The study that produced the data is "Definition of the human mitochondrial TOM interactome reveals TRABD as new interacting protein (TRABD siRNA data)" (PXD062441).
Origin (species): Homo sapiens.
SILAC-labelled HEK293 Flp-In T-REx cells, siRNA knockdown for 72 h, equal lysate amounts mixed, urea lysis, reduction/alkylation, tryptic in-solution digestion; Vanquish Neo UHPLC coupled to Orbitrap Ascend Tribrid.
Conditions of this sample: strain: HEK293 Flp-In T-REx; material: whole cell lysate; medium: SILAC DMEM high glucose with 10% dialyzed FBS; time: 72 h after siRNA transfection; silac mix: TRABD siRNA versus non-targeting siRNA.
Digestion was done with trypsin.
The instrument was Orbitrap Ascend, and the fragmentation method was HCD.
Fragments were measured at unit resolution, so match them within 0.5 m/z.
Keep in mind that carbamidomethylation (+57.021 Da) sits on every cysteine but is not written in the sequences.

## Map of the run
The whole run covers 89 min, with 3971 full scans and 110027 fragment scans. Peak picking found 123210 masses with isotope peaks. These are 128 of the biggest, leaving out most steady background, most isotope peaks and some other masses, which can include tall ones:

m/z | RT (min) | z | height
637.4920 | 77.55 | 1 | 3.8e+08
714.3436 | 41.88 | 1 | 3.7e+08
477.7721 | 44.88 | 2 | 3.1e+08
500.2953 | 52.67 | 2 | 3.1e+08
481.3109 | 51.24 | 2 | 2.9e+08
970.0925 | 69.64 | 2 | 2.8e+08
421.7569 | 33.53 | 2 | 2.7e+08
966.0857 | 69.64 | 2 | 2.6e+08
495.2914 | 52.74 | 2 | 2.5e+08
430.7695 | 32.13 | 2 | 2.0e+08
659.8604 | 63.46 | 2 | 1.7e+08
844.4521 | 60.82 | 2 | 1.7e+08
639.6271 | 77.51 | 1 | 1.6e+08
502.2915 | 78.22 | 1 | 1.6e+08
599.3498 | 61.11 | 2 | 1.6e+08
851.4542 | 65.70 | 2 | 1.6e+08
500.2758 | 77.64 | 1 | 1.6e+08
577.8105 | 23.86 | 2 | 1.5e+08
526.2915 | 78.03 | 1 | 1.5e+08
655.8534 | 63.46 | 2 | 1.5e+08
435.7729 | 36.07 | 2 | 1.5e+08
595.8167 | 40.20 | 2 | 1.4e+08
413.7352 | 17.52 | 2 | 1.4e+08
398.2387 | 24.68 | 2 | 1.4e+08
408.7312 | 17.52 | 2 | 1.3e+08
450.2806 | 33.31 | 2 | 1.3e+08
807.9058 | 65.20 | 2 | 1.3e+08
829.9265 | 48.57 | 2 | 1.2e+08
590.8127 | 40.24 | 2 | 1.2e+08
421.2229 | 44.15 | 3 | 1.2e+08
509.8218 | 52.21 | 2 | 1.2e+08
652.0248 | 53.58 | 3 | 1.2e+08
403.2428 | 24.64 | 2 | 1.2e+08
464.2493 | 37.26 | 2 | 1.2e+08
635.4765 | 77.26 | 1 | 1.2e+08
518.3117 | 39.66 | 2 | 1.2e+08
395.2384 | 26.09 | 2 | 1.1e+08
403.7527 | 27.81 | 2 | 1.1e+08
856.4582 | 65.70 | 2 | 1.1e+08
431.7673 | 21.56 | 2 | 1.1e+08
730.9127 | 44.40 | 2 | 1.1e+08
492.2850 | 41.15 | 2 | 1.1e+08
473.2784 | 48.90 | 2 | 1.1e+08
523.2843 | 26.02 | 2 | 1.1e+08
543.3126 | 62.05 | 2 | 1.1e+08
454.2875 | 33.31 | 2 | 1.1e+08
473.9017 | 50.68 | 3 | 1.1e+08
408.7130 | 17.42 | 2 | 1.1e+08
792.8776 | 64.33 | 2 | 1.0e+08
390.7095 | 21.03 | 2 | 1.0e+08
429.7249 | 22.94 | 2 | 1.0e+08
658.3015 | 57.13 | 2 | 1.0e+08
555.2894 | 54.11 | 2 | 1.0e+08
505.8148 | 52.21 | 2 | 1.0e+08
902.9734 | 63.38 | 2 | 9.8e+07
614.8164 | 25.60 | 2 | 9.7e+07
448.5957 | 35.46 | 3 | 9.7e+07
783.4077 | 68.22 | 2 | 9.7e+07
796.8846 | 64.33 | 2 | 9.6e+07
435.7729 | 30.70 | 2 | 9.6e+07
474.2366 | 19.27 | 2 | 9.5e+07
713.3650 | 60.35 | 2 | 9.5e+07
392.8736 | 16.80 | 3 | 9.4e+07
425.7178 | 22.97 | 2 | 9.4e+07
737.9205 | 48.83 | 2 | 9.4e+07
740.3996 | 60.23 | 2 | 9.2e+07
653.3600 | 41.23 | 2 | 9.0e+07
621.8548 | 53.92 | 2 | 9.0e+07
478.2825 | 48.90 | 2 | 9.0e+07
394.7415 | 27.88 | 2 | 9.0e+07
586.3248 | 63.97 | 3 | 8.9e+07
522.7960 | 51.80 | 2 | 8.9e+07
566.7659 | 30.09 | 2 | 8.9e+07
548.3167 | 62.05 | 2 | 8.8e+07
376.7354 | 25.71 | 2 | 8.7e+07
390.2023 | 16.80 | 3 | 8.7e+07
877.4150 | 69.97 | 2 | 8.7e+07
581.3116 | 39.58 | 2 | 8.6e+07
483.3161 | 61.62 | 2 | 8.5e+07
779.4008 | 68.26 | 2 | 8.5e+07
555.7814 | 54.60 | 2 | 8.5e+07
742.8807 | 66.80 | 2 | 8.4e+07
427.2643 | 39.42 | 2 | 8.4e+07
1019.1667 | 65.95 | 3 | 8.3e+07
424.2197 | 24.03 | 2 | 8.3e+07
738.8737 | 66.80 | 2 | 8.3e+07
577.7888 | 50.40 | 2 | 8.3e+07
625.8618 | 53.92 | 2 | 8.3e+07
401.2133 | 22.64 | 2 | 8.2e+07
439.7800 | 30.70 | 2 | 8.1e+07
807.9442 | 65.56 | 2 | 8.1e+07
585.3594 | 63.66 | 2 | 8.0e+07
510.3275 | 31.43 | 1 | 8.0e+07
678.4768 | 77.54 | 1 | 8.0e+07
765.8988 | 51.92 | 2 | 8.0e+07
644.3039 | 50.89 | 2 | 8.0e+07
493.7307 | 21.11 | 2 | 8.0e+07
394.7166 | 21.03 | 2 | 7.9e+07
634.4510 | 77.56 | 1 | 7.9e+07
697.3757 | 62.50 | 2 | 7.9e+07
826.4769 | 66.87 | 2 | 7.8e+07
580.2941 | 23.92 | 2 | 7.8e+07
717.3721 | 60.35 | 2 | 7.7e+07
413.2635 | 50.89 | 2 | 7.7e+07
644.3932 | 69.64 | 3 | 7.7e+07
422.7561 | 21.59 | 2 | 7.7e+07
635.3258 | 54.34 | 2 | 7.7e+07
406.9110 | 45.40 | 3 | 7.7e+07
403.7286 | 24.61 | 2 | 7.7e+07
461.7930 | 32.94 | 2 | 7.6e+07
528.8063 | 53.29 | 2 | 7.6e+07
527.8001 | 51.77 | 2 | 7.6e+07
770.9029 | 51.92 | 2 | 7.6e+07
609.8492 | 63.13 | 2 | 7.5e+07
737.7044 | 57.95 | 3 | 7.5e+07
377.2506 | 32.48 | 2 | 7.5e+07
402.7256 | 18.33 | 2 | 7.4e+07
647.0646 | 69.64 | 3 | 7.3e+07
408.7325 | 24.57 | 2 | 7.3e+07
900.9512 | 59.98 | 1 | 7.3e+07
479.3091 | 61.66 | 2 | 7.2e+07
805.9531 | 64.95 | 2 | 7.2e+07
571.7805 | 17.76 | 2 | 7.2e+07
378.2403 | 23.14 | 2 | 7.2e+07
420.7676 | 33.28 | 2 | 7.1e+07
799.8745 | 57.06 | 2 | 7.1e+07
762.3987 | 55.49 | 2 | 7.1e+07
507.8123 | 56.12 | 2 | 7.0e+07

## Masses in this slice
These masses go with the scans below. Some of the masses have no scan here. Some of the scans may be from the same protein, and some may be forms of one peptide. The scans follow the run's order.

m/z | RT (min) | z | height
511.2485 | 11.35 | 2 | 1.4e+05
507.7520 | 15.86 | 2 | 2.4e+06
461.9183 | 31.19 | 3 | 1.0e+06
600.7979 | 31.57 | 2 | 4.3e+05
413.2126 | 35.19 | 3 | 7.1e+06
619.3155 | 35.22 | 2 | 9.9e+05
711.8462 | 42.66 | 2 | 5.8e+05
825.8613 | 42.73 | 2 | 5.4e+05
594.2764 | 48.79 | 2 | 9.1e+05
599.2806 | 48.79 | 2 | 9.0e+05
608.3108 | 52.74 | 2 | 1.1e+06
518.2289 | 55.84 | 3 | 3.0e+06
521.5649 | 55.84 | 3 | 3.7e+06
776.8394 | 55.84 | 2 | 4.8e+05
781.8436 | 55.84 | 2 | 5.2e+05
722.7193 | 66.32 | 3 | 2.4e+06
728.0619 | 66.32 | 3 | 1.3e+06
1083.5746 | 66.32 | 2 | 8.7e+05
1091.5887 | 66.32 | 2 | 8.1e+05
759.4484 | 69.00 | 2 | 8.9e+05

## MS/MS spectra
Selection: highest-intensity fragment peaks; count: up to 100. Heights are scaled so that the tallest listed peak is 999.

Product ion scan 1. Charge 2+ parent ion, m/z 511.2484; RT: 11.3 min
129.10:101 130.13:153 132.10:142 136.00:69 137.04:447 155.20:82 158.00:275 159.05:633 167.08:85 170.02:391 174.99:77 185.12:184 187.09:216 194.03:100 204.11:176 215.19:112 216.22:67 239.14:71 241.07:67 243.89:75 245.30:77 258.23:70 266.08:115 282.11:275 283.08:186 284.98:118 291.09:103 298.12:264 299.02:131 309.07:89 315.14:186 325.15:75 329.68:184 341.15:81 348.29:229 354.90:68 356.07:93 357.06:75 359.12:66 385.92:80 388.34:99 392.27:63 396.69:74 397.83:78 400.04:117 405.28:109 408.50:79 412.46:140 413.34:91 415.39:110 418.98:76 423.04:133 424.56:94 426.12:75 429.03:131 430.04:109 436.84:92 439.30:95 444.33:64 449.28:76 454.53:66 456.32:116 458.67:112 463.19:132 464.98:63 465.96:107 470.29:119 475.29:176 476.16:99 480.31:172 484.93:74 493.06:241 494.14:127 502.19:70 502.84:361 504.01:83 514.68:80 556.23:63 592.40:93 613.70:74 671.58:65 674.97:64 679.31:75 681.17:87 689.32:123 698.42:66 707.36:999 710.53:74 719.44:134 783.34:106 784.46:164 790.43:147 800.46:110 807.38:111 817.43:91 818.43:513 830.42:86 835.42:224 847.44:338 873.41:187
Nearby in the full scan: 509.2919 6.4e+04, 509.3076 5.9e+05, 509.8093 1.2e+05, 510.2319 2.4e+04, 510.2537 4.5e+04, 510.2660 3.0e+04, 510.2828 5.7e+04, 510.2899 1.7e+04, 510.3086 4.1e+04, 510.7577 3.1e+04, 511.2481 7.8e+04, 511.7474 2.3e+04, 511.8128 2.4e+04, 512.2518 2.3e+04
Peak identities: 155.20 -> y1; 291.09 -> y2; 348.29 -> y3; 463.19 -> y4; 592.40 -> y5; 707.36 -> y6; 835.42 -> y7; 315.14 -> b2; 137.04 -> y1-H2O; 818.43 -> y7-NH3; 298.12 -> b2-NH3
ID: WQDEDGK(+8)K(+8)
Estimated confidence: high
Source protein: Large ribosomal subunit protein uL3 (RPL3, P39023)

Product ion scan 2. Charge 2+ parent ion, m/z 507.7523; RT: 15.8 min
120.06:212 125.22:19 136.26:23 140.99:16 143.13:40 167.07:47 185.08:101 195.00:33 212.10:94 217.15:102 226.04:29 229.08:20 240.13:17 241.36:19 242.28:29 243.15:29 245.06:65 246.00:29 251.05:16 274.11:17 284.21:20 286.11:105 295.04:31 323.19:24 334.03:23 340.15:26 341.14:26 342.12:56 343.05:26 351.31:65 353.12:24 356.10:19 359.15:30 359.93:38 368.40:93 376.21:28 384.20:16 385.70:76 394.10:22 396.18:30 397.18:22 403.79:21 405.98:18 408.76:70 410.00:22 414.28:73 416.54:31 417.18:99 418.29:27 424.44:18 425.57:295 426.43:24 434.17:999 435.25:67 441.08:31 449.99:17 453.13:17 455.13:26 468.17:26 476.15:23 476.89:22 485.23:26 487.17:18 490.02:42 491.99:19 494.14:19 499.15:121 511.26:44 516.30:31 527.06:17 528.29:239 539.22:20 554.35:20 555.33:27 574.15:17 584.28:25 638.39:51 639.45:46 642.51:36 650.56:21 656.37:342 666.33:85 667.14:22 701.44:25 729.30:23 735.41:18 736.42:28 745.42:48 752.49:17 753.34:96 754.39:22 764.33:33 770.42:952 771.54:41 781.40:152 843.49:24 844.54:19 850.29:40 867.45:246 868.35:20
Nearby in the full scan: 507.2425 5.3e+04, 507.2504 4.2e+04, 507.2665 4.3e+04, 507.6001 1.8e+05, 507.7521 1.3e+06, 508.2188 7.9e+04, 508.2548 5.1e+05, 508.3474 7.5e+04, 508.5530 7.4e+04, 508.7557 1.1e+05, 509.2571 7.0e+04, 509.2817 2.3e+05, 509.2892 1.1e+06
Peak identities: 185.08 -> y1; 286.11 -> y2; 414.28 -> y3; 528.29 -> y4; 656.37 -> y5; 770.42 -> y6; 867.45 -> y7; 434.17 -> y7^2; 245.06 -> b2; 359.15 -> b3; 729.30 -> b6; 511.26 -> y4-NH3; 638.39 -> y5-H2O; 753.34 -> y6-NH3; 342.12 -> b3-NH3; 584.28 -> b5-NH3; 217.15 -> a2; 754.39 -> y6-NH3 13C; 771.54 -> y6 13C; 868.35 -> y7 13C
ID: FPNQNQTR(+10)
Estimated confidence: high
Source protein: Cytochrome c oxidase subunit 6B1 (COX6B1, P14854)

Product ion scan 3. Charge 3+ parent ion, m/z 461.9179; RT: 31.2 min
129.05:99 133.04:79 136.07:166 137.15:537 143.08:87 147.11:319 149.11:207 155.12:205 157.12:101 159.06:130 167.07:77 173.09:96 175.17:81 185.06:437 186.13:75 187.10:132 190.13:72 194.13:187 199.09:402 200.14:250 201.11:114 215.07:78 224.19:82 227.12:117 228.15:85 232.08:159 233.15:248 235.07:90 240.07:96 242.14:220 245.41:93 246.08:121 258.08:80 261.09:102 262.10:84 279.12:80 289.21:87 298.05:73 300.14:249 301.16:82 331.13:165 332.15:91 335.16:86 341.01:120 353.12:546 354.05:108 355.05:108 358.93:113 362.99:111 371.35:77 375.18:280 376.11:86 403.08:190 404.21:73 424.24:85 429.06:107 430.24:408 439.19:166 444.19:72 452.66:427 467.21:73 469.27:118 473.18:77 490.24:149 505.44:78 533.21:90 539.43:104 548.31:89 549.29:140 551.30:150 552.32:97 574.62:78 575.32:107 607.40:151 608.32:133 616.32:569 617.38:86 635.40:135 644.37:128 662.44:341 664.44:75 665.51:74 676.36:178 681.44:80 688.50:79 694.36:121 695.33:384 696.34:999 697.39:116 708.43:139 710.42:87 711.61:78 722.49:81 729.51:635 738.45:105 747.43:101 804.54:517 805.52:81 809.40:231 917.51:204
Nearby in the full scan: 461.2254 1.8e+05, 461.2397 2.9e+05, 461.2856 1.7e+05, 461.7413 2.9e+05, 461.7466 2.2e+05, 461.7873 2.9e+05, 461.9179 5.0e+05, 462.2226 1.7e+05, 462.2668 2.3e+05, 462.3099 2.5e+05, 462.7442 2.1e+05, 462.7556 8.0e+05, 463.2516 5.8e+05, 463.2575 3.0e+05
Peak identities: 185.06 -> y1; 353.12 -> y3; 490.24 -> y4; 676.36 -> y5; 747.43 -> y6; 804.54 -> y7; 917.51 -> y8; 539.43 -> y9^2; 467.21 -> b4; 708.43 -> b7; 167.07 -> y1-H2O; 473.18 -> y4-NH3; 289.21 -> b3-H2O; 279.12 -> a3; 159.06 -> imm. W; 354.05 -> y3 13C; 805.52 -> y7 13C
ID: K(+8)VACIGAWHPAR(+10)
Estimated confidence: high
Source protein: Large ribosomal subunit protein uL3 (RPL3, P39023) (or a close relative)

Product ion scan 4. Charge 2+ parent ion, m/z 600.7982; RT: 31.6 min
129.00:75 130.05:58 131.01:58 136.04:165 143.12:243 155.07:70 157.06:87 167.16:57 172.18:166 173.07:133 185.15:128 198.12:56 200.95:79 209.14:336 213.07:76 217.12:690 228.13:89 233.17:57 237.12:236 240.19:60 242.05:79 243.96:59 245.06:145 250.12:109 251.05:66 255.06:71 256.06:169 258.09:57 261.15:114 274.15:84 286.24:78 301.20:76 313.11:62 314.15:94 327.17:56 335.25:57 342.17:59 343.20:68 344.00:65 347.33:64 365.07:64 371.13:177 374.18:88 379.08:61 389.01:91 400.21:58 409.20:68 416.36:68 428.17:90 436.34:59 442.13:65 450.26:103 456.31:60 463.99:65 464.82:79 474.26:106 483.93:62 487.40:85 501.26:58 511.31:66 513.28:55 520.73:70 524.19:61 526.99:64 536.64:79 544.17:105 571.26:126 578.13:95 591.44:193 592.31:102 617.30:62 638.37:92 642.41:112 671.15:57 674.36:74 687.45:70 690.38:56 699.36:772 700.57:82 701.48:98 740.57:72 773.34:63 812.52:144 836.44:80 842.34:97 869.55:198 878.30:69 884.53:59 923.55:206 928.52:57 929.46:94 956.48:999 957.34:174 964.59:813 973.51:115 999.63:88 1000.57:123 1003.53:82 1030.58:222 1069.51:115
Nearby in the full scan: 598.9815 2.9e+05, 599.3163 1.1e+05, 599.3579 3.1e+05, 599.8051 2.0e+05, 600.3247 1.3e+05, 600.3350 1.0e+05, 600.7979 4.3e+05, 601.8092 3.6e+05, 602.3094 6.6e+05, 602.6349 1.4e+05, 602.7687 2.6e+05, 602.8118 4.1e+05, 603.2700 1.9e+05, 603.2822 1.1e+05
Peak identities: 185.15 -> y1; 256.06 -> y2; 442.13 -> y4; 571.26 -> y5; 642.41 -> y6; 699.36 -> y7; 812.52 -> y8; 869.55 -> y9; 956.48 -> y10; 1069.51 -> y11; 245.06 -> b2; 389.01 -> b4; 167.16 -> y1-H2O; 314.15 -> b3-H2O; 371.13 -> b4-H2O; 217.12 -> a2; 474.26 -> a5; 957.34 -> y10 13C
ID: MLSGIGAEGEAR(+10)
Estimated confidence: high
Source protein: Chromatin assembly factor 1 subunit B (CHAF1B, Q13112)

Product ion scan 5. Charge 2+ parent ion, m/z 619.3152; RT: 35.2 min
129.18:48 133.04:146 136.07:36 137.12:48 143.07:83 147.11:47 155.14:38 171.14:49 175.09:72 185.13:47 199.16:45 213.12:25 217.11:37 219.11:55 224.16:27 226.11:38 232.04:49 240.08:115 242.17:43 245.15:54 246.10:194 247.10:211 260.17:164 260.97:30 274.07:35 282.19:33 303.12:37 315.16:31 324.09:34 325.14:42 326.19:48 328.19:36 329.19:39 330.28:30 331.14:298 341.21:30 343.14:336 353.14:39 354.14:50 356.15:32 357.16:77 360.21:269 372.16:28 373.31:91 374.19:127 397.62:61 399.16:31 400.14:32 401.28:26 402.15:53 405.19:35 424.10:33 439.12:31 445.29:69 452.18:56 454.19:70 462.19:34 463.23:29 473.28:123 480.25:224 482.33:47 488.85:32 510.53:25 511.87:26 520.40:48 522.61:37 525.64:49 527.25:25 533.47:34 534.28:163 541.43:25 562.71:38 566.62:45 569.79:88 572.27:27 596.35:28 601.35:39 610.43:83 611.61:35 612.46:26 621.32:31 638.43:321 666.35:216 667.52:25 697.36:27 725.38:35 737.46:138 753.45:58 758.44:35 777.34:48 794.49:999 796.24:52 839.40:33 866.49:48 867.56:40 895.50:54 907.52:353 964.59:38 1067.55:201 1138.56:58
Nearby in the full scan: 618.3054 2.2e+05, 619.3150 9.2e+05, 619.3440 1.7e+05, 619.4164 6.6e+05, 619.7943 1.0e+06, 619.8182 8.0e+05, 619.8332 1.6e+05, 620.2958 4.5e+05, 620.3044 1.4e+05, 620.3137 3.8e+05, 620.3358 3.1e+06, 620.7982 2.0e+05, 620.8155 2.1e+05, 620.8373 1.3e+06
Peak identities: 175.09 -> y1; 246.10 -> y2; 343.14 -> y3; 480.25 -> y4; 666.35 -> y5; 737.46 -> y6; 794.49 -> y7; 907.52 -> y8; 1067.55 -> y9; 534.28 -> y9^2; 1138.56 -> y10; 569.79 -> y10^2; 171.14 -> b2; 331.14 -> b3; 572.27 -> b6; 758.44 -> b7; 895.50 -> b8; 326.19 -> y3-NH3; 777.34 -> y7-NH3; 143.07 -> a2; 303.12 -> a3; 473.28 -> a5; 610.43 -> precursor-H2O^2; 667.52 -> y5 13C
ID: VACIGAWHPAR
Estimated confidence: high
Source protein: Large ribosomal subunit protein uL3 (RPL3, P39023) (or a close relative)

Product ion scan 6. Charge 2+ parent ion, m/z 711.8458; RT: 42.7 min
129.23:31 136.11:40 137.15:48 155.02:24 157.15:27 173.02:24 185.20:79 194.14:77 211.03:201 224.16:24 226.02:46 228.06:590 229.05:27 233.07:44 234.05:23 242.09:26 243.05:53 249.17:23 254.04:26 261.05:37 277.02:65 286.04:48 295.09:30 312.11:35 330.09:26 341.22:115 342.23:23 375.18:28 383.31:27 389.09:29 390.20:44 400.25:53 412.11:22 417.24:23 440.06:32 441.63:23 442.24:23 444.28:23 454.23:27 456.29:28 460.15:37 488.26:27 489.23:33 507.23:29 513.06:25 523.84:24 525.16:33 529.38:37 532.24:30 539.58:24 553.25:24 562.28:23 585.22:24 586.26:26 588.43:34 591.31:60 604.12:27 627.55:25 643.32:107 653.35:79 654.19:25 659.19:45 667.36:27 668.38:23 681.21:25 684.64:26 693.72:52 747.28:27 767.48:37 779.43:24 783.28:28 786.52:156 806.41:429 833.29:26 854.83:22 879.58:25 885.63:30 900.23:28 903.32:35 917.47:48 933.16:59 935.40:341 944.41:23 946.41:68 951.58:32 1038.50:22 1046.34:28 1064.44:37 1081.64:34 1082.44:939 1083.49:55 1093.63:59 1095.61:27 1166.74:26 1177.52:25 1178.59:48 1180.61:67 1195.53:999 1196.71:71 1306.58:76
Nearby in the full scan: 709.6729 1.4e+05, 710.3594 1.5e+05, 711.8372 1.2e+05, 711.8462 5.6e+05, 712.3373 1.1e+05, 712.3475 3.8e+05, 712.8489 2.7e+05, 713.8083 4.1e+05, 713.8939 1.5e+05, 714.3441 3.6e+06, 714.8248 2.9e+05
Peak identities: 185.20 -> y1; 400.25 -> y3; 529.38 -> y4; 643.32 -> y5; 806.41 -> y6; 935.40 -> y7; 1082.44 -> y8; 1195.53 -> y9; 228.06 -> b2; 341.22 -> b3; 488.26 -> b4; 917.47 -> y7-H2O; 1064.44 -> y8-H2O; 1177.52 -> y9-H2O; 1306.58 -> y10-NH3; 211.03 -> b2-NH3; 136.11 -> imm. Y; 1083.49 -> y8 13C; 1196.71 -> y9 13C
ID: VQIFEYNENTR(+10)
Estimated confidence: high
Source protein: Nucleoporin SEH1 (SEH1L, Q96EE3)

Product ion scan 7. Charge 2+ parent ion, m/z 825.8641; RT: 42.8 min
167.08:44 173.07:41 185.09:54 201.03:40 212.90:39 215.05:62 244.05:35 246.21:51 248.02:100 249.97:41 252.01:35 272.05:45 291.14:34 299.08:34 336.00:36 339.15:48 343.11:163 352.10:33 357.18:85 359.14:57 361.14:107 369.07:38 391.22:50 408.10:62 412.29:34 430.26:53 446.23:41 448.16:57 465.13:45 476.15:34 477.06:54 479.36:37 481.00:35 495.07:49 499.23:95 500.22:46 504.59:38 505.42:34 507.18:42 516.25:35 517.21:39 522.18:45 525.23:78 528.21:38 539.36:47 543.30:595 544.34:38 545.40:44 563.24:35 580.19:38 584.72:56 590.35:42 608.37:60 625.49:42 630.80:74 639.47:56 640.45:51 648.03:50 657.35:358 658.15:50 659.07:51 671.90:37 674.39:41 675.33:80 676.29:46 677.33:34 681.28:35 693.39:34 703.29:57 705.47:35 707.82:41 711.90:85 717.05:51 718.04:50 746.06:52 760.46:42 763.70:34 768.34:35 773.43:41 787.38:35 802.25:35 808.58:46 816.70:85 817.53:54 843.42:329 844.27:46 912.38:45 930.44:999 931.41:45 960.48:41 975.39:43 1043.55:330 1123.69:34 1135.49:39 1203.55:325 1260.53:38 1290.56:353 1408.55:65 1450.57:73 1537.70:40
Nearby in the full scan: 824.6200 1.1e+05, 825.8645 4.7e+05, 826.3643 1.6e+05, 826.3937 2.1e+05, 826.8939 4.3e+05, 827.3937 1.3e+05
Peak identities: 185.09 -> y1; 359.14 -> y3; 446.23 -> y4; 543.30 -> y5; 657.35 -> y6; 843.42 -> y7; 930.44 -> y8; 1043.55 -> y9; 1203.55 -> y10; 1290.56 -> y11; 1450.57 -> y12; 1537.70 -> y13; 361.14 -> b3; 448.16 -> b4; 608.37 -> b5; 167.08 -> y1-H2O; 525.23 -> y5-H2O; 912.38 -> y8-H2O; 343.11 -> b3-H2O; 430.26 -> b4-H2O; 703.29 -> b6-H2O; 173.07 -> a2; 580.19 -> a5; 693.39 -> a6; 816.70 -> precursor-H2O^2; 544.34 -> y5 13C; 844.27 -> y7 13C; 931.41 -> y8 13C
ID: LSCSCISWNPSSSR(+10)
Estimated confidence: high
Source protein: Nucleoporin SEH1 (SEH1L, Q96EE3)

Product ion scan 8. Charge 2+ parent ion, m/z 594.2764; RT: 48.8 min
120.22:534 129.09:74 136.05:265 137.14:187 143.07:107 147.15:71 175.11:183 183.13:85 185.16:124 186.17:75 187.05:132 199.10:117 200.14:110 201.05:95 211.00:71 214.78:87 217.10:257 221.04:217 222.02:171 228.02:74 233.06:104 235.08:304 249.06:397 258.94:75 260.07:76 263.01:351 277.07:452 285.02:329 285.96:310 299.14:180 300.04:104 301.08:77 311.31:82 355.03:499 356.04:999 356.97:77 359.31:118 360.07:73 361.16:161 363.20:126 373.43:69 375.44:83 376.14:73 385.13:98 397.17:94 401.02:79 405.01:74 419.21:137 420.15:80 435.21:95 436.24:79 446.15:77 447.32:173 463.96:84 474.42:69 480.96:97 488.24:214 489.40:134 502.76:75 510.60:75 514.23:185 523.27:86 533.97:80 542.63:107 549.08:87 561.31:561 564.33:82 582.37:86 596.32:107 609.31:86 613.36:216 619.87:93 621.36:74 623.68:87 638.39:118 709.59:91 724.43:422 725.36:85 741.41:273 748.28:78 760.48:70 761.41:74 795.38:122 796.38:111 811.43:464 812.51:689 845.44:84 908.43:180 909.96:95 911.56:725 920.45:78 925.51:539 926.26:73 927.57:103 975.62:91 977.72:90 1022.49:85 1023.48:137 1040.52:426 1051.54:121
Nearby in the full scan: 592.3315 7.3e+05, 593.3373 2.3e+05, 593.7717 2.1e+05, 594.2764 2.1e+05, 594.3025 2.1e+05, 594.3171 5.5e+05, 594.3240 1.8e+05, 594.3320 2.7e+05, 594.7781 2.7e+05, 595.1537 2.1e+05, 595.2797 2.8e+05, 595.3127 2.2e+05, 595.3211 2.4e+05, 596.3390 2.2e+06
Peak identities: 175.11 -> y1; 361.16 -> y2; 474.42 -> y3; 561.31 -> y4; 724.43 -> y5; 811.43 -> y6; 925.51 -> y7; 1040.52 -> y8; 263.01 -> b2; 908.43 -> y7-NH3; 1022.49 -> y8-H2O; 1023.48 -> y8-NH3; 446.15 -> b4-H2O; 609.31 -> b5-H2O; 235.08 -> a2; 136.05 -> imm. Y; 725.36 -> y5 13C
ID: FDNSYSLWR
Estimated confidence: high
Source protein: Golgi resident protein GCP60 (ACBD3, Q9H3P7)

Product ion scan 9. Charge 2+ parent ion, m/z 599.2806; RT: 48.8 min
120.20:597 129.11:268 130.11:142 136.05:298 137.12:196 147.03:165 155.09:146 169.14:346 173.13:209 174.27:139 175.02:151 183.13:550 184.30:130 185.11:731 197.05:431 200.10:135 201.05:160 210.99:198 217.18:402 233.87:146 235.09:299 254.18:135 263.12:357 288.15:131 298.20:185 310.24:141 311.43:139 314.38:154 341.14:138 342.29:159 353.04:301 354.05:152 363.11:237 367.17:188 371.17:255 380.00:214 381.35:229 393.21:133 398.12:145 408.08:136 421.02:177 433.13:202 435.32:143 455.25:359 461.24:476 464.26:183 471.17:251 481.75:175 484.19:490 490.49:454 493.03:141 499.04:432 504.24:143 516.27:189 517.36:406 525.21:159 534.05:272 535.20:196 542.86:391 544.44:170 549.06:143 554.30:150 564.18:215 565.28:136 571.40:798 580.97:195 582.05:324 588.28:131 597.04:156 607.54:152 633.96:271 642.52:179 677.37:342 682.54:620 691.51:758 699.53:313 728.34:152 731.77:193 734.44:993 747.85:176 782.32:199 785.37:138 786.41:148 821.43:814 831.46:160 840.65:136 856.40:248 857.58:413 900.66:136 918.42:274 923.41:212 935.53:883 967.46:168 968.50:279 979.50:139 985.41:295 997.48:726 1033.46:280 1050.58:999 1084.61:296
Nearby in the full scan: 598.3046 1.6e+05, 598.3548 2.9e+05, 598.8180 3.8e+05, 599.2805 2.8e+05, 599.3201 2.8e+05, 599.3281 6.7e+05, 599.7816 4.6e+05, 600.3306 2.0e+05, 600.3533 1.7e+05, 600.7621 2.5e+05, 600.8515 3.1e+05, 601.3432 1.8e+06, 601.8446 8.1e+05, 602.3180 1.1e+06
Compared with scan 8, this peptide measures about 10.01 Da heavier. The peaks in common include scan 8's b2. Shifted by that mass: that scan's y1 to 185.11, y2 to 371.17, y3 to 484.19, y4 to 571.40, y5 to 734.44.
Peak identities: 185.11 -> y1; 371.17 -> y2; 484.19 -> y3; 571.40 -> y4; 734.44 -> y5; 821.43 -> y6; 935.53 -> y7; 1050.58 -> y8; 263.12 -> b2; 464.26 -> b4; 554.30 -> y4-NH3; 918.42 -> y7-NH3; 1033.46 -> y8-NH3; 235.09 -> a2; 136.05 -> imm. Y
ID: FDNSYSLWR(+10)
Estimated confidence: high
Source protein: Golgi resident protein GCP60 (ACBD3, Q9H3P7)

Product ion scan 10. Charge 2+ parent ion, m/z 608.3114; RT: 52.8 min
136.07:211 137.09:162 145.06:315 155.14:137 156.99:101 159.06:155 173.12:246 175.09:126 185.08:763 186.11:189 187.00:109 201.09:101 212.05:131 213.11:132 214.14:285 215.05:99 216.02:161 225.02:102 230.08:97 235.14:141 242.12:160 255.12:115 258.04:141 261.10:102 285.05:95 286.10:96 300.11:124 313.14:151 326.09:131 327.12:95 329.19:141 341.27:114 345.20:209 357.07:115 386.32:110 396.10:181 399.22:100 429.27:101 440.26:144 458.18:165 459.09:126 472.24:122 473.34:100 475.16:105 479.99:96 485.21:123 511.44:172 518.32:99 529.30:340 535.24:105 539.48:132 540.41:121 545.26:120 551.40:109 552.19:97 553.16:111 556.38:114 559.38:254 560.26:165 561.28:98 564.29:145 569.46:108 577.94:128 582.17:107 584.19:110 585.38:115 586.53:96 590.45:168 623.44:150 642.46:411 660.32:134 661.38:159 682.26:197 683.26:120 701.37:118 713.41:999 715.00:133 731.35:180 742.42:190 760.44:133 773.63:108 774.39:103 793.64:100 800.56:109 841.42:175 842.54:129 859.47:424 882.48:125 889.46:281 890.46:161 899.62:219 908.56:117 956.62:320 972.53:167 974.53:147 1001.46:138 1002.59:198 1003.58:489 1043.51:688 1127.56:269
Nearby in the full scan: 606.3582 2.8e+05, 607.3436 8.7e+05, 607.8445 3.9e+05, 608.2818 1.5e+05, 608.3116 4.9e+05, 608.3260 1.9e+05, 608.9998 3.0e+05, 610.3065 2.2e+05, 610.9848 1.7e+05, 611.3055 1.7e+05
Peak identities: 185.08 -> y1; 345.20 -> y2; 458.18 -> y3; 529.30 -> y4; 642.46 -> y5; 713.41 -> y6; 899.62 -> y7; 956.62 -> y8; 1043.51 -> y9; 173.12 -> b2; 440.26 -> y3-H2O; 882.48 -> y7-NH3; 155.14 -> b2-H2O; 242.12 -> b3-H2O; 485.21 -> b5-H2O; 145.06 -> a2; 159.06 -> imm. W
ID: TASGWALALCR(+10)
Estimated confidence: high
Source protein: Aladin (AAAS, Q9NRG9)

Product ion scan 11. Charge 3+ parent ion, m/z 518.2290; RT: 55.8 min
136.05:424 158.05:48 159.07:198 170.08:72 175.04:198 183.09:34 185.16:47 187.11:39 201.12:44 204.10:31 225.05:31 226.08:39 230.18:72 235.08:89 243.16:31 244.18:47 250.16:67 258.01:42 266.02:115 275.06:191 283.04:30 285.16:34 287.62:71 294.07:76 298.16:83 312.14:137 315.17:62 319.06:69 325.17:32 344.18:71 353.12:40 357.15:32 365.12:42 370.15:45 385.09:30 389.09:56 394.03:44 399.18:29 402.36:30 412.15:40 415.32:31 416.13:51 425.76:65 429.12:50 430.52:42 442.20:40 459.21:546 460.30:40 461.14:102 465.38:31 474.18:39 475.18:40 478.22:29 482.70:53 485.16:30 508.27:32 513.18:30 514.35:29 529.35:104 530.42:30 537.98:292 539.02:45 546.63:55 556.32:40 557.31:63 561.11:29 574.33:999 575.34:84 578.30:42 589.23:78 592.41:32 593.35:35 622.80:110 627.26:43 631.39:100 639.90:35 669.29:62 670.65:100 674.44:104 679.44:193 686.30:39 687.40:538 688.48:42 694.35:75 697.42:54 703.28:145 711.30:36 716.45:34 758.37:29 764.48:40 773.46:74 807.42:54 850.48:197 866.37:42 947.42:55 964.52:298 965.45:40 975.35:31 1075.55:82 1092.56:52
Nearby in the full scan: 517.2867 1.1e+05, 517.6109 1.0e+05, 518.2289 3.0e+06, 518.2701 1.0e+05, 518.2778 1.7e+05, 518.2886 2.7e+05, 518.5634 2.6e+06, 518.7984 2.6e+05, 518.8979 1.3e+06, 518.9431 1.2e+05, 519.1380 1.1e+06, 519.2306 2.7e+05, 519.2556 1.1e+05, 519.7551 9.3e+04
Peak identities: 175.04 -> y1; 312.14 -> y2; 459.21 -> y3; 574.33 -> y4; 687.40 -> y5; 850.48 -> y6; 425.76 -> y6^2; 964.52 -> y7; 482.70 -> y7^2; 1092.56 -> y8; 639.90 -> y9^2; 275.06 -> b2; 461.14 -> b3; 589.23 -> b4; 703.28 -> b5; 866.37 -> b6; 442.20 -> y3-NH3; 1075.55 -> y8-NH3; 537.98 -> y8-H2O^2; 136.05 -> imm. Y; 159.07 -> imm. W; 460.30 -> y3 13C; 575.34 -> y4 13C; 688.48 -> y5 13C; 965.45 -> y7 13C
ID: NCWQNYLDFHR
Estimated confidence: high
Source protein: Cytochrome c oxidase subunit 6B1 (COX6B1, P14854)

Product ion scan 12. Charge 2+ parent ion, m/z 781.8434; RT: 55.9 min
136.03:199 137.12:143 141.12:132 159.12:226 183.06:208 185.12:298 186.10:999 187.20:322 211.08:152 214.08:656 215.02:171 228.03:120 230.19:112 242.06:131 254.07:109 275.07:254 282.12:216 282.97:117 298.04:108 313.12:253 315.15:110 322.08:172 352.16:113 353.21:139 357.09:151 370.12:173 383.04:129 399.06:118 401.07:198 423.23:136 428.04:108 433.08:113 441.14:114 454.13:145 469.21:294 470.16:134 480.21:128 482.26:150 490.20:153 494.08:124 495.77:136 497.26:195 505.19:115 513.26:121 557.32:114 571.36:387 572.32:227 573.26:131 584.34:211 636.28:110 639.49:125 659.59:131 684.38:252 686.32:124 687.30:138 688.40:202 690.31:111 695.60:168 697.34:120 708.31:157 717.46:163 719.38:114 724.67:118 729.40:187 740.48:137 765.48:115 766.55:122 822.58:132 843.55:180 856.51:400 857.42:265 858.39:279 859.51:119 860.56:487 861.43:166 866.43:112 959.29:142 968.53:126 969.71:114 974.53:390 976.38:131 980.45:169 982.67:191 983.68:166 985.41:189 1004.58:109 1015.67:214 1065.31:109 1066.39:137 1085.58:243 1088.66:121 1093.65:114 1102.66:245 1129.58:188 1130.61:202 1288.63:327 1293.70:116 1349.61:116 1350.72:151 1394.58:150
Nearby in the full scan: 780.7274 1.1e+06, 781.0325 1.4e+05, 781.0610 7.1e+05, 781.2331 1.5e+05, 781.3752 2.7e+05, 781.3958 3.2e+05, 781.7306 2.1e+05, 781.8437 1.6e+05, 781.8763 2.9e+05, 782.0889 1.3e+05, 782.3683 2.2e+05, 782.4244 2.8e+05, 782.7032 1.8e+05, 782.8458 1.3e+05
Compared with scan 11, the neutral mass is about 10.01 Da heavier. Shared peaks include that scan's b2 and b6. Shifted by that mass: that scan's y1 to 185.12, y2 to 322.08, y3 to 469.21, y4 to 584.34, y5 to 697.34.
Peak identities: 185.12 -> y1; 322.08 -> y2; 469.21 -> y3; 584.34 -> y4; 697.34 -> y5; 860.56 -> y6; 974.53 -> y7; 1102.66 -> y8; 1288.63 -> y9; 275.07 -> b2; 866.43 -> b6; 1085.58 -> y8-NH3; 571.36 -> b4-H2O; 686.32 -> b5-NH3; 136.03 -> imm. Y; 159.12 -> imm. W; 861.43 -> y6 13C
ID: NCWQNYLDFHR(+10)
Estimated confidence: high
Source protein: Cytochrome c oxidase subunit 6B1 (COX6B1, P14854)

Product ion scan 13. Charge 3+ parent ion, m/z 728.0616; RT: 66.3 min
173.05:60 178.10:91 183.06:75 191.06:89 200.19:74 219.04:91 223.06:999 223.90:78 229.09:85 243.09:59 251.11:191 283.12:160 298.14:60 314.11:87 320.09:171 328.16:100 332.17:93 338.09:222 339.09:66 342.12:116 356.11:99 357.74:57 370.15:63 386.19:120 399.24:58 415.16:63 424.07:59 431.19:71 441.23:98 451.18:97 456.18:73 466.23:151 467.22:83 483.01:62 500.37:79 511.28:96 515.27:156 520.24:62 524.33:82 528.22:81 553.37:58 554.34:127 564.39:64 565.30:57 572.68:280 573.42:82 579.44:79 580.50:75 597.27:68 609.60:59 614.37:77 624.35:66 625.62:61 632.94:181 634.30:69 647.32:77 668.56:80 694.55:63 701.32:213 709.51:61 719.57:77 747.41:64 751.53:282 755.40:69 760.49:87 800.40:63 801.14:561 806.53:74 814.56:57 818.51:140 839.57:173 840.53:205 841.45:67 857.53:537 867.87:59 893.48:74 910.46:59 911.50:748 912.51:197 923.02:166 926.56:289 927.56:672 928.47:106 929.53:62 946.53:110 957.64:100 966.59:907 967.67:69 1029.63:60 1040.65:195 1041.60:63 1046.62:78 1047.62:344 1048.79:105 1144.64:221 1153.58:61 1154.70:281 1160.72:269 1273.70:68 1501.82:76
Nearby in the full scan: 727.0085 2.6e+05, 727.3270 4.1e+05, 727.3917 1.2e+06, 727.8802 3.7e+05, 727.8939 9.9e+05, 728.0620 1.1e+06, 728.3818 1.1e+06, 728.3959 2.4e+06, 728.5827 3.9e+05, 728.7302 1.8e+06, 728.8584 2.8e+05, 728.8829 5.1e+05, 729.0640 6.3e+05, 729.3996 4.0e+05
Peak identities: 386.19 -> y4; 515.27 -> y5; 614.37 -> y6; 701.32 -> y7; 814.56 -> y8; 911.50 -> y9; 1047.62 -> y10; 524.33 -> y10^2; 1160.72 -> y11; 1273.70 -> y12; 694.55 -> y13^2; 1501.82 -> y14; 751.53 -> y14^2; 801.14 -> y15^2; 857.53 -> y16^2; 923.02 -> y17^2; 966.59 -> y18^2; 251.11 -> b2; 338.09 -> b3; 927.56 -> b17^2; 597.27 -> y6-NH3; 893.48 -> y9-H2O; 1029.63 -> y10-H2O; 957.64 -> y18-H2O^2; 320.09 -> b3-H2O; 451.18 -> b4-H2O; 223.06 -> a2; 441.23 -> a4; 912.51 -> y9 13C; 1048.79 -> y10 13C
ID: SYSMIVNNLLK(+8)PISVEGSSK(+8)
Estimated confidence: high
Source protein: Calcyclin-binding protein (CACYBP, Q9HB71)

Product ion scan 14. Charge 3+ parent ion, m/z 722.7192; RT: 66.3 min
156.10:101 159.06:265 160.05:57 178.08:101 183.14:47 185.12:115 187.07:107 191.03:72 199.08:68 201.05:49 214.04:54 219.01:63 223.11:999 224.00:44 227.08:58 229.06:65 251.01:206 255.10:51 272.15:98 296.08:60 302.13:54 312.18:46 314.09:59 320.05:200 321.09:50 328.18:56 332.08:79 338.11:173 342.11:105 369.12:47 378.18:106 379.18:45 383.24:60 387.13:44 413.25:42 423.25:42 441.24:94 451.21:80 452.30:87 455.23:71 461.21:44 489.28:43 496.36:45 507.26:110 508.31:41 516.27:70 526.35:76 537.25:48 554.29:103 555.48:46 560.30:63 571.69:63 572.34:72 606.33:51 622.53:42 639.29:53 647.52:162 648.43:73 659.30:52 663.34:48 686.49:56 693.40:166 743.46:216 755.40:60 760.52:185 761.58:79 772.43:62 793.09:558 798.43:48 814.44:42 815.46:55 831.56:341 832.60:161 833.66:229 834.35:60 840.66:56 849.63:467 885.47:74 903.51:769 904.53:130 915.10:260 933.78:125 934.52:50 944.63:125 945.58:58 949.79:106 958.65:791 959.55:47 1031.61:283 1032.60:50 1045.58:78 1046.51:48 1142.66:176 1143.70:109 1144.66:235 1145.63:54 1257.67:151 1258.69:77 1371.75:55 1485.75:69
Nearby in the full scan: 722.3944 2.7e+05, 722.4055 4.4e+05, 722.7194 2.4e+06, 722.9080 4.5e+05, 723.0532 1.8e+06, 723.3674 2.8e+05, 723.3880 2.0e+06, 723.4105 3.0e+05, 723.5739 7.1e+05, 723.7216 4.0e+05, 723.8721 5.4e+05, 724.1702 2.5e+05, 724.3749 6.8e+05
Relative to scan 13, this peptide measures about 16.03 Da lighter. The peaks in common include scan 13's b2 and b3. Shifted by that mass, divided by the ion's charge: that scan's y10 to 1031.61, y10^2 to 516.27, y11 to 1144.66, y12 to 1257.67, y13^2 to 686.49.
Peak identities: 378.18 -> y4; 507.26 -> y5; 606.33 -> y6; 693.40 -> y7; 903.51 -> y9; 1031.61 -> y10; 516.27 -> y10^2; 1144.66 -> y11; 1257.67 -> y12; 1371.75 -> y13; 686.49 -> y13^2; 1485.75 -> y14; 743.46 -> y14^2; 793.09 -> y15^2; 849.63 -> y16^2; 958.65 -> y18^2; 251.01 -> b2; 338.11 -> b3; 489.28 -> y5-H2O; 885.47 -> y9-H2O; 320.05 -> b3-H2O; 451.21 -> b4-H2O; 663.34 -> b6-H2O; 223.11 -> a2; 441.24 -> a4; 554.29 -> a5; 508.31 -> y5 13C; 904.53 -> y9 13C; 1032.60 -> y10 13C; 1145.63 -> y11 13C; 1258.69 -> y12 13C
ID: SYSMIVNNLLKPISVEGSSK
Estimated confidence: high
Source protein: Calcyclin-binding protein (CACYBP, Q9HB71)

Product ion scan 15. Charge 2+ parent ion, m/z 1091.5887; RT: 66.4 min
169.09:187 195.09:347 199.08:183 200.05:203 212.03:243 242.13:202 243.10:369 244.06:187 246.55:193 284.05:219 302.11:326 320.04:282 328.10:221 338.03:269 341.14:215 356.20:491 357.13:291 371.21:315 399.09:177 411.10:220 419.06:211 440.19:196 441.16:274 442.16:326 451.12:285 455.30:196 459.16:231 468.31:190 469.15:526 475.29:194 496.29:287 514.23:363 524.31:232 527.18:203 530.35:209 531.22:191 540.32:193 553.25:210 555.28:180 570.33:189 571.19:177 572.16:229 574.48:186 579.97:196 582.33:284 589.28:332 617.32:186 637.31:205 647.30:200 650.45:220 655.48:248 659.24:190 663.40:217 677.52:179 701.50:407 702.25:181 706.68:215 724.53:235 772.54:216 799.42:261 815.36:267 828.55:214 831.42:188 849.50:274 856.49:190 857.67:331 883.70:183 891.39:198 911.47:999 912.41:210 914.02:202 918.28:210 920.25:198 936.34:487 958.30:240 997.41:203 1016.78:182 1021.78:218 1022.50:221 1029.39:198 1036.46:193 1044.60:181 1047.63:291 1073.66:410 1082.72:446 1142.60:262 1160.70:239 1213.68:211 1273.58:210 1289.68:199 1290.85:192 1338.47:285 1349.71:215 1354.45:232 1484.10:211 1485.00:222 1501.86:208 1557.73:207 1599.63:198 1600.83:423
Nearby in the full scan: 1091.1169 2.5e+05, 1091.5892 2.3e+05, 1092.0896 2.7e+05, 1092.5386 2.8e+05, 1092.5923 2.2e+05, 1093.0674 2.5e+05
Same neutral mass as scan 13, at another charge and at about the same time. The peaks in common include that scan's b3, y7, y9, y10, y10^2, y11, y14 and y16^2.
Peak identities: 242.13 -> y2; 701.50 -> y7; 911.47 -> y9; 1047.63 -> y10; 524.31 -> y10^2; 1160.70 -> y11; 1501.86 -> y14; 1600.83 -> y15; 857.67 -> y16^2; 338.03 -> b3; 469.15 -> b4; 582.33 -> b5; 1022.50 -> b9; 320.04 -> b3-H2O; 451.12 -> b4-H2O; 663.40 -> b6-H2O; 891.39 -> b8-H2O; 441.16 -> a4; 1082.72 -> precursor-H2O^2; 912.41 -> y9 13C
ID: SYSMIVNNLLK(+8)PISVEGSSK(+8)
Estimated confidence: high
Source protein: Calcyclin-binding protein (CACYBP, Q9HB71)

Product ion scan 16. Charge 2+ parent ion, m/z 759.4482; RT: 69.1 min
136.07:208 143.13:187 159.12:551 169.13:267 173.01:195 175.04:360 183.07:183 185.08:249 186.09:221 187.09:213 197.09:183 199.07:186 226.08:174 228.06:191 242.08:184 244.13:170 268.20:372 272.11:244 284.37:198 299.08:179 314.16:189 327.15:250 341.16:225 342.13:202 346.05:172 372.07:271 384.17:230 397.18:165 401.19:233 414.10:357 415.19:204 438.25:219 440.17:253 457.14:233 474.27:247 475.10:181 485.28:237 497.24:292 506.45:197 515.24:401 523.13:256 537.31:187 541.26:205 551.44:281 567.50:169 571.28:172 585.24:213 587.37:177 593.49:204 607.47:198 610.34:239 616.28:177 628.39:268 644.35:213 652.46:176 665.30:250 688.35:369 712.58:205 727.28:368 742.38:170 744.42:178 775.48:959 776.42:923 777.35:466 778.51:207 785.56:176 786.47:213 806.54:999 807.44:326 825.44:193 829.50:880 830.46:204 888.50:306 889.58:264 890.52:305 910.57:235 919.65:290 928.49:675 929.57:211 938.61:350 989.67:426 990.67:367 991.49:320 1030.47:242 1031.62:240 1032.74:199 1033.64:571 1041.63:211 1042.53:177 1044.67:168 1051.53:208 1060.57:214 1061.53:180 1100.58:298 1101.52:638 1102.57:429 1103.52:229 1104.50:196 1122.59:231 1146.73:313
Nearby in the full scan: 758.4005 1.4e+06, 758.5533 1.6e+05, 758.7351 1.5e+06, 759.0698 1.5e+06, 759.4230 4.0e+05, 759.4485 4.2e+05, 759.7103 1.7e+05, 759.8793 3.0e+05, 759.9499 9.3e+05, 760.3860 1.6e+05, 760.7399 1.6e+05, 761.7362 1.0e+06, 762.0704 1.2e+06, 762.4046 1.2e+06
Peak identities: 497.24 -> y4; 610.34 -> y5; 806.54 -> y7; 919.65 -> y8; 1033.64 -> y9; 1146.73 -> y10; 372.07 -> b3; 485.28 -> b4; 169.13 -> b2-NH3; 890.52 -> b8-H2O; 571.28 -> a5; 159.12 -> imm. W; 807.44 -> y7 13C
ID: GQWINLPVLQLTK(+8)
Estimated confidence: medium
Source protein: Aladin (AAAS, Q9NRG9), if the peptide is right

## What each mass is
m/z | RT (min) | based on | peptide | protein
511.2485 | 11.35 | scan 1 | WQDEDGK(+8)K(+8) | RPL3
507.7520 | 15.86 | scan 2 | FPNQNQTR(+10) | COX6B1
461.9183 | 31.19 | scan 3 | K(+8)VACIGAWHPAR(+10) | RPL3 (or a close relative)
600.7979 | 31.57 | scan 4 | MLSGIGAEGEAR(+10) | CHAF1B
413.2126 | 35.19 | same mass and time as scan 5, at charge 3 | VACIGAWHPAR | RPL3 (or a close relative)
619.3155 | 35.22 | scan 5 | VACIGAWHPAR | RPL3 (or a close relative)
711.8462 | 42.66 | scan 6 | VQIFEYNENTR(+10) | SEH1L
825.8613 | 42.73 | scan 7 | LSCSCISWNPSSSR(+10) | SEH1L
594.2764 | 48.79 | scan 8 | FDNSYSLWR | ACBD3
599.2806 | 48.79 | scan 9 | FDNSYSLWR(+10) | ACBD3
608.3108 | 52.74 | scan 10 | TASGWALALCR(+10) | AAAS
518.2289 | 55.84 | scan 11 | NCWQNYLDFHR | COX6B1
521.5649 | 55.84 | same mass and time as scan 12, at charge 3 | NCWQNYLDFHR(+10) | COX6B1
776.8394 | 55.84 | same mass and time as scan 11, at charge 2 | NCWQNYLDFHR | COX6B1
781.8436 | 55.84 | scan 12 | NCWQNYLDFHR(+10) | COX6B1
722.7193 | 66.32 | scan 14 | SYSMIVNNLLKPISVEGSSK | CACYBP
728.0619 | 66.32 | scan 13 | SYSMIVNNLLK(+8)PISVEGSSK(+8) | CACYBP
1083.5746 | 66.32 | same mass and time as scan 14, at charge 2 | SYSMIVNNLLKPISVEGSSK | CACYBP
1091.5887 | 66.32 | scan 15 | SYSMIVNNLLK(+8)PISVEGSSK(+8) | CACYBP
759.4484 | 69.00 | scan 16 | GQWINLPVLQLTK(+8) (uncertain) | AAAS, if the peptide is right

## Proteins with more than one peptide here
- Scans 1, 3 and 5: 3 peptides of Large ribosomal subunit protein uL3 (RPL3, P39023). These scans cover residues 137-144 and 250-261 of its 403 residues. 2 of the peptides could also come from a close relative.
- Scans 2, 11 and 12: 2 peptides of Cytochrome c oxidase subunit 6B1 (COX6B1, P14854). These scans cover residues 21-39 of its 86 residues.
- Scans 6 and 7: 2 peptides of Nucleoporin SEH1 (SEH1L, Q96EE3). These scans cover residues 163-176 and 197-207 of its 360 residues.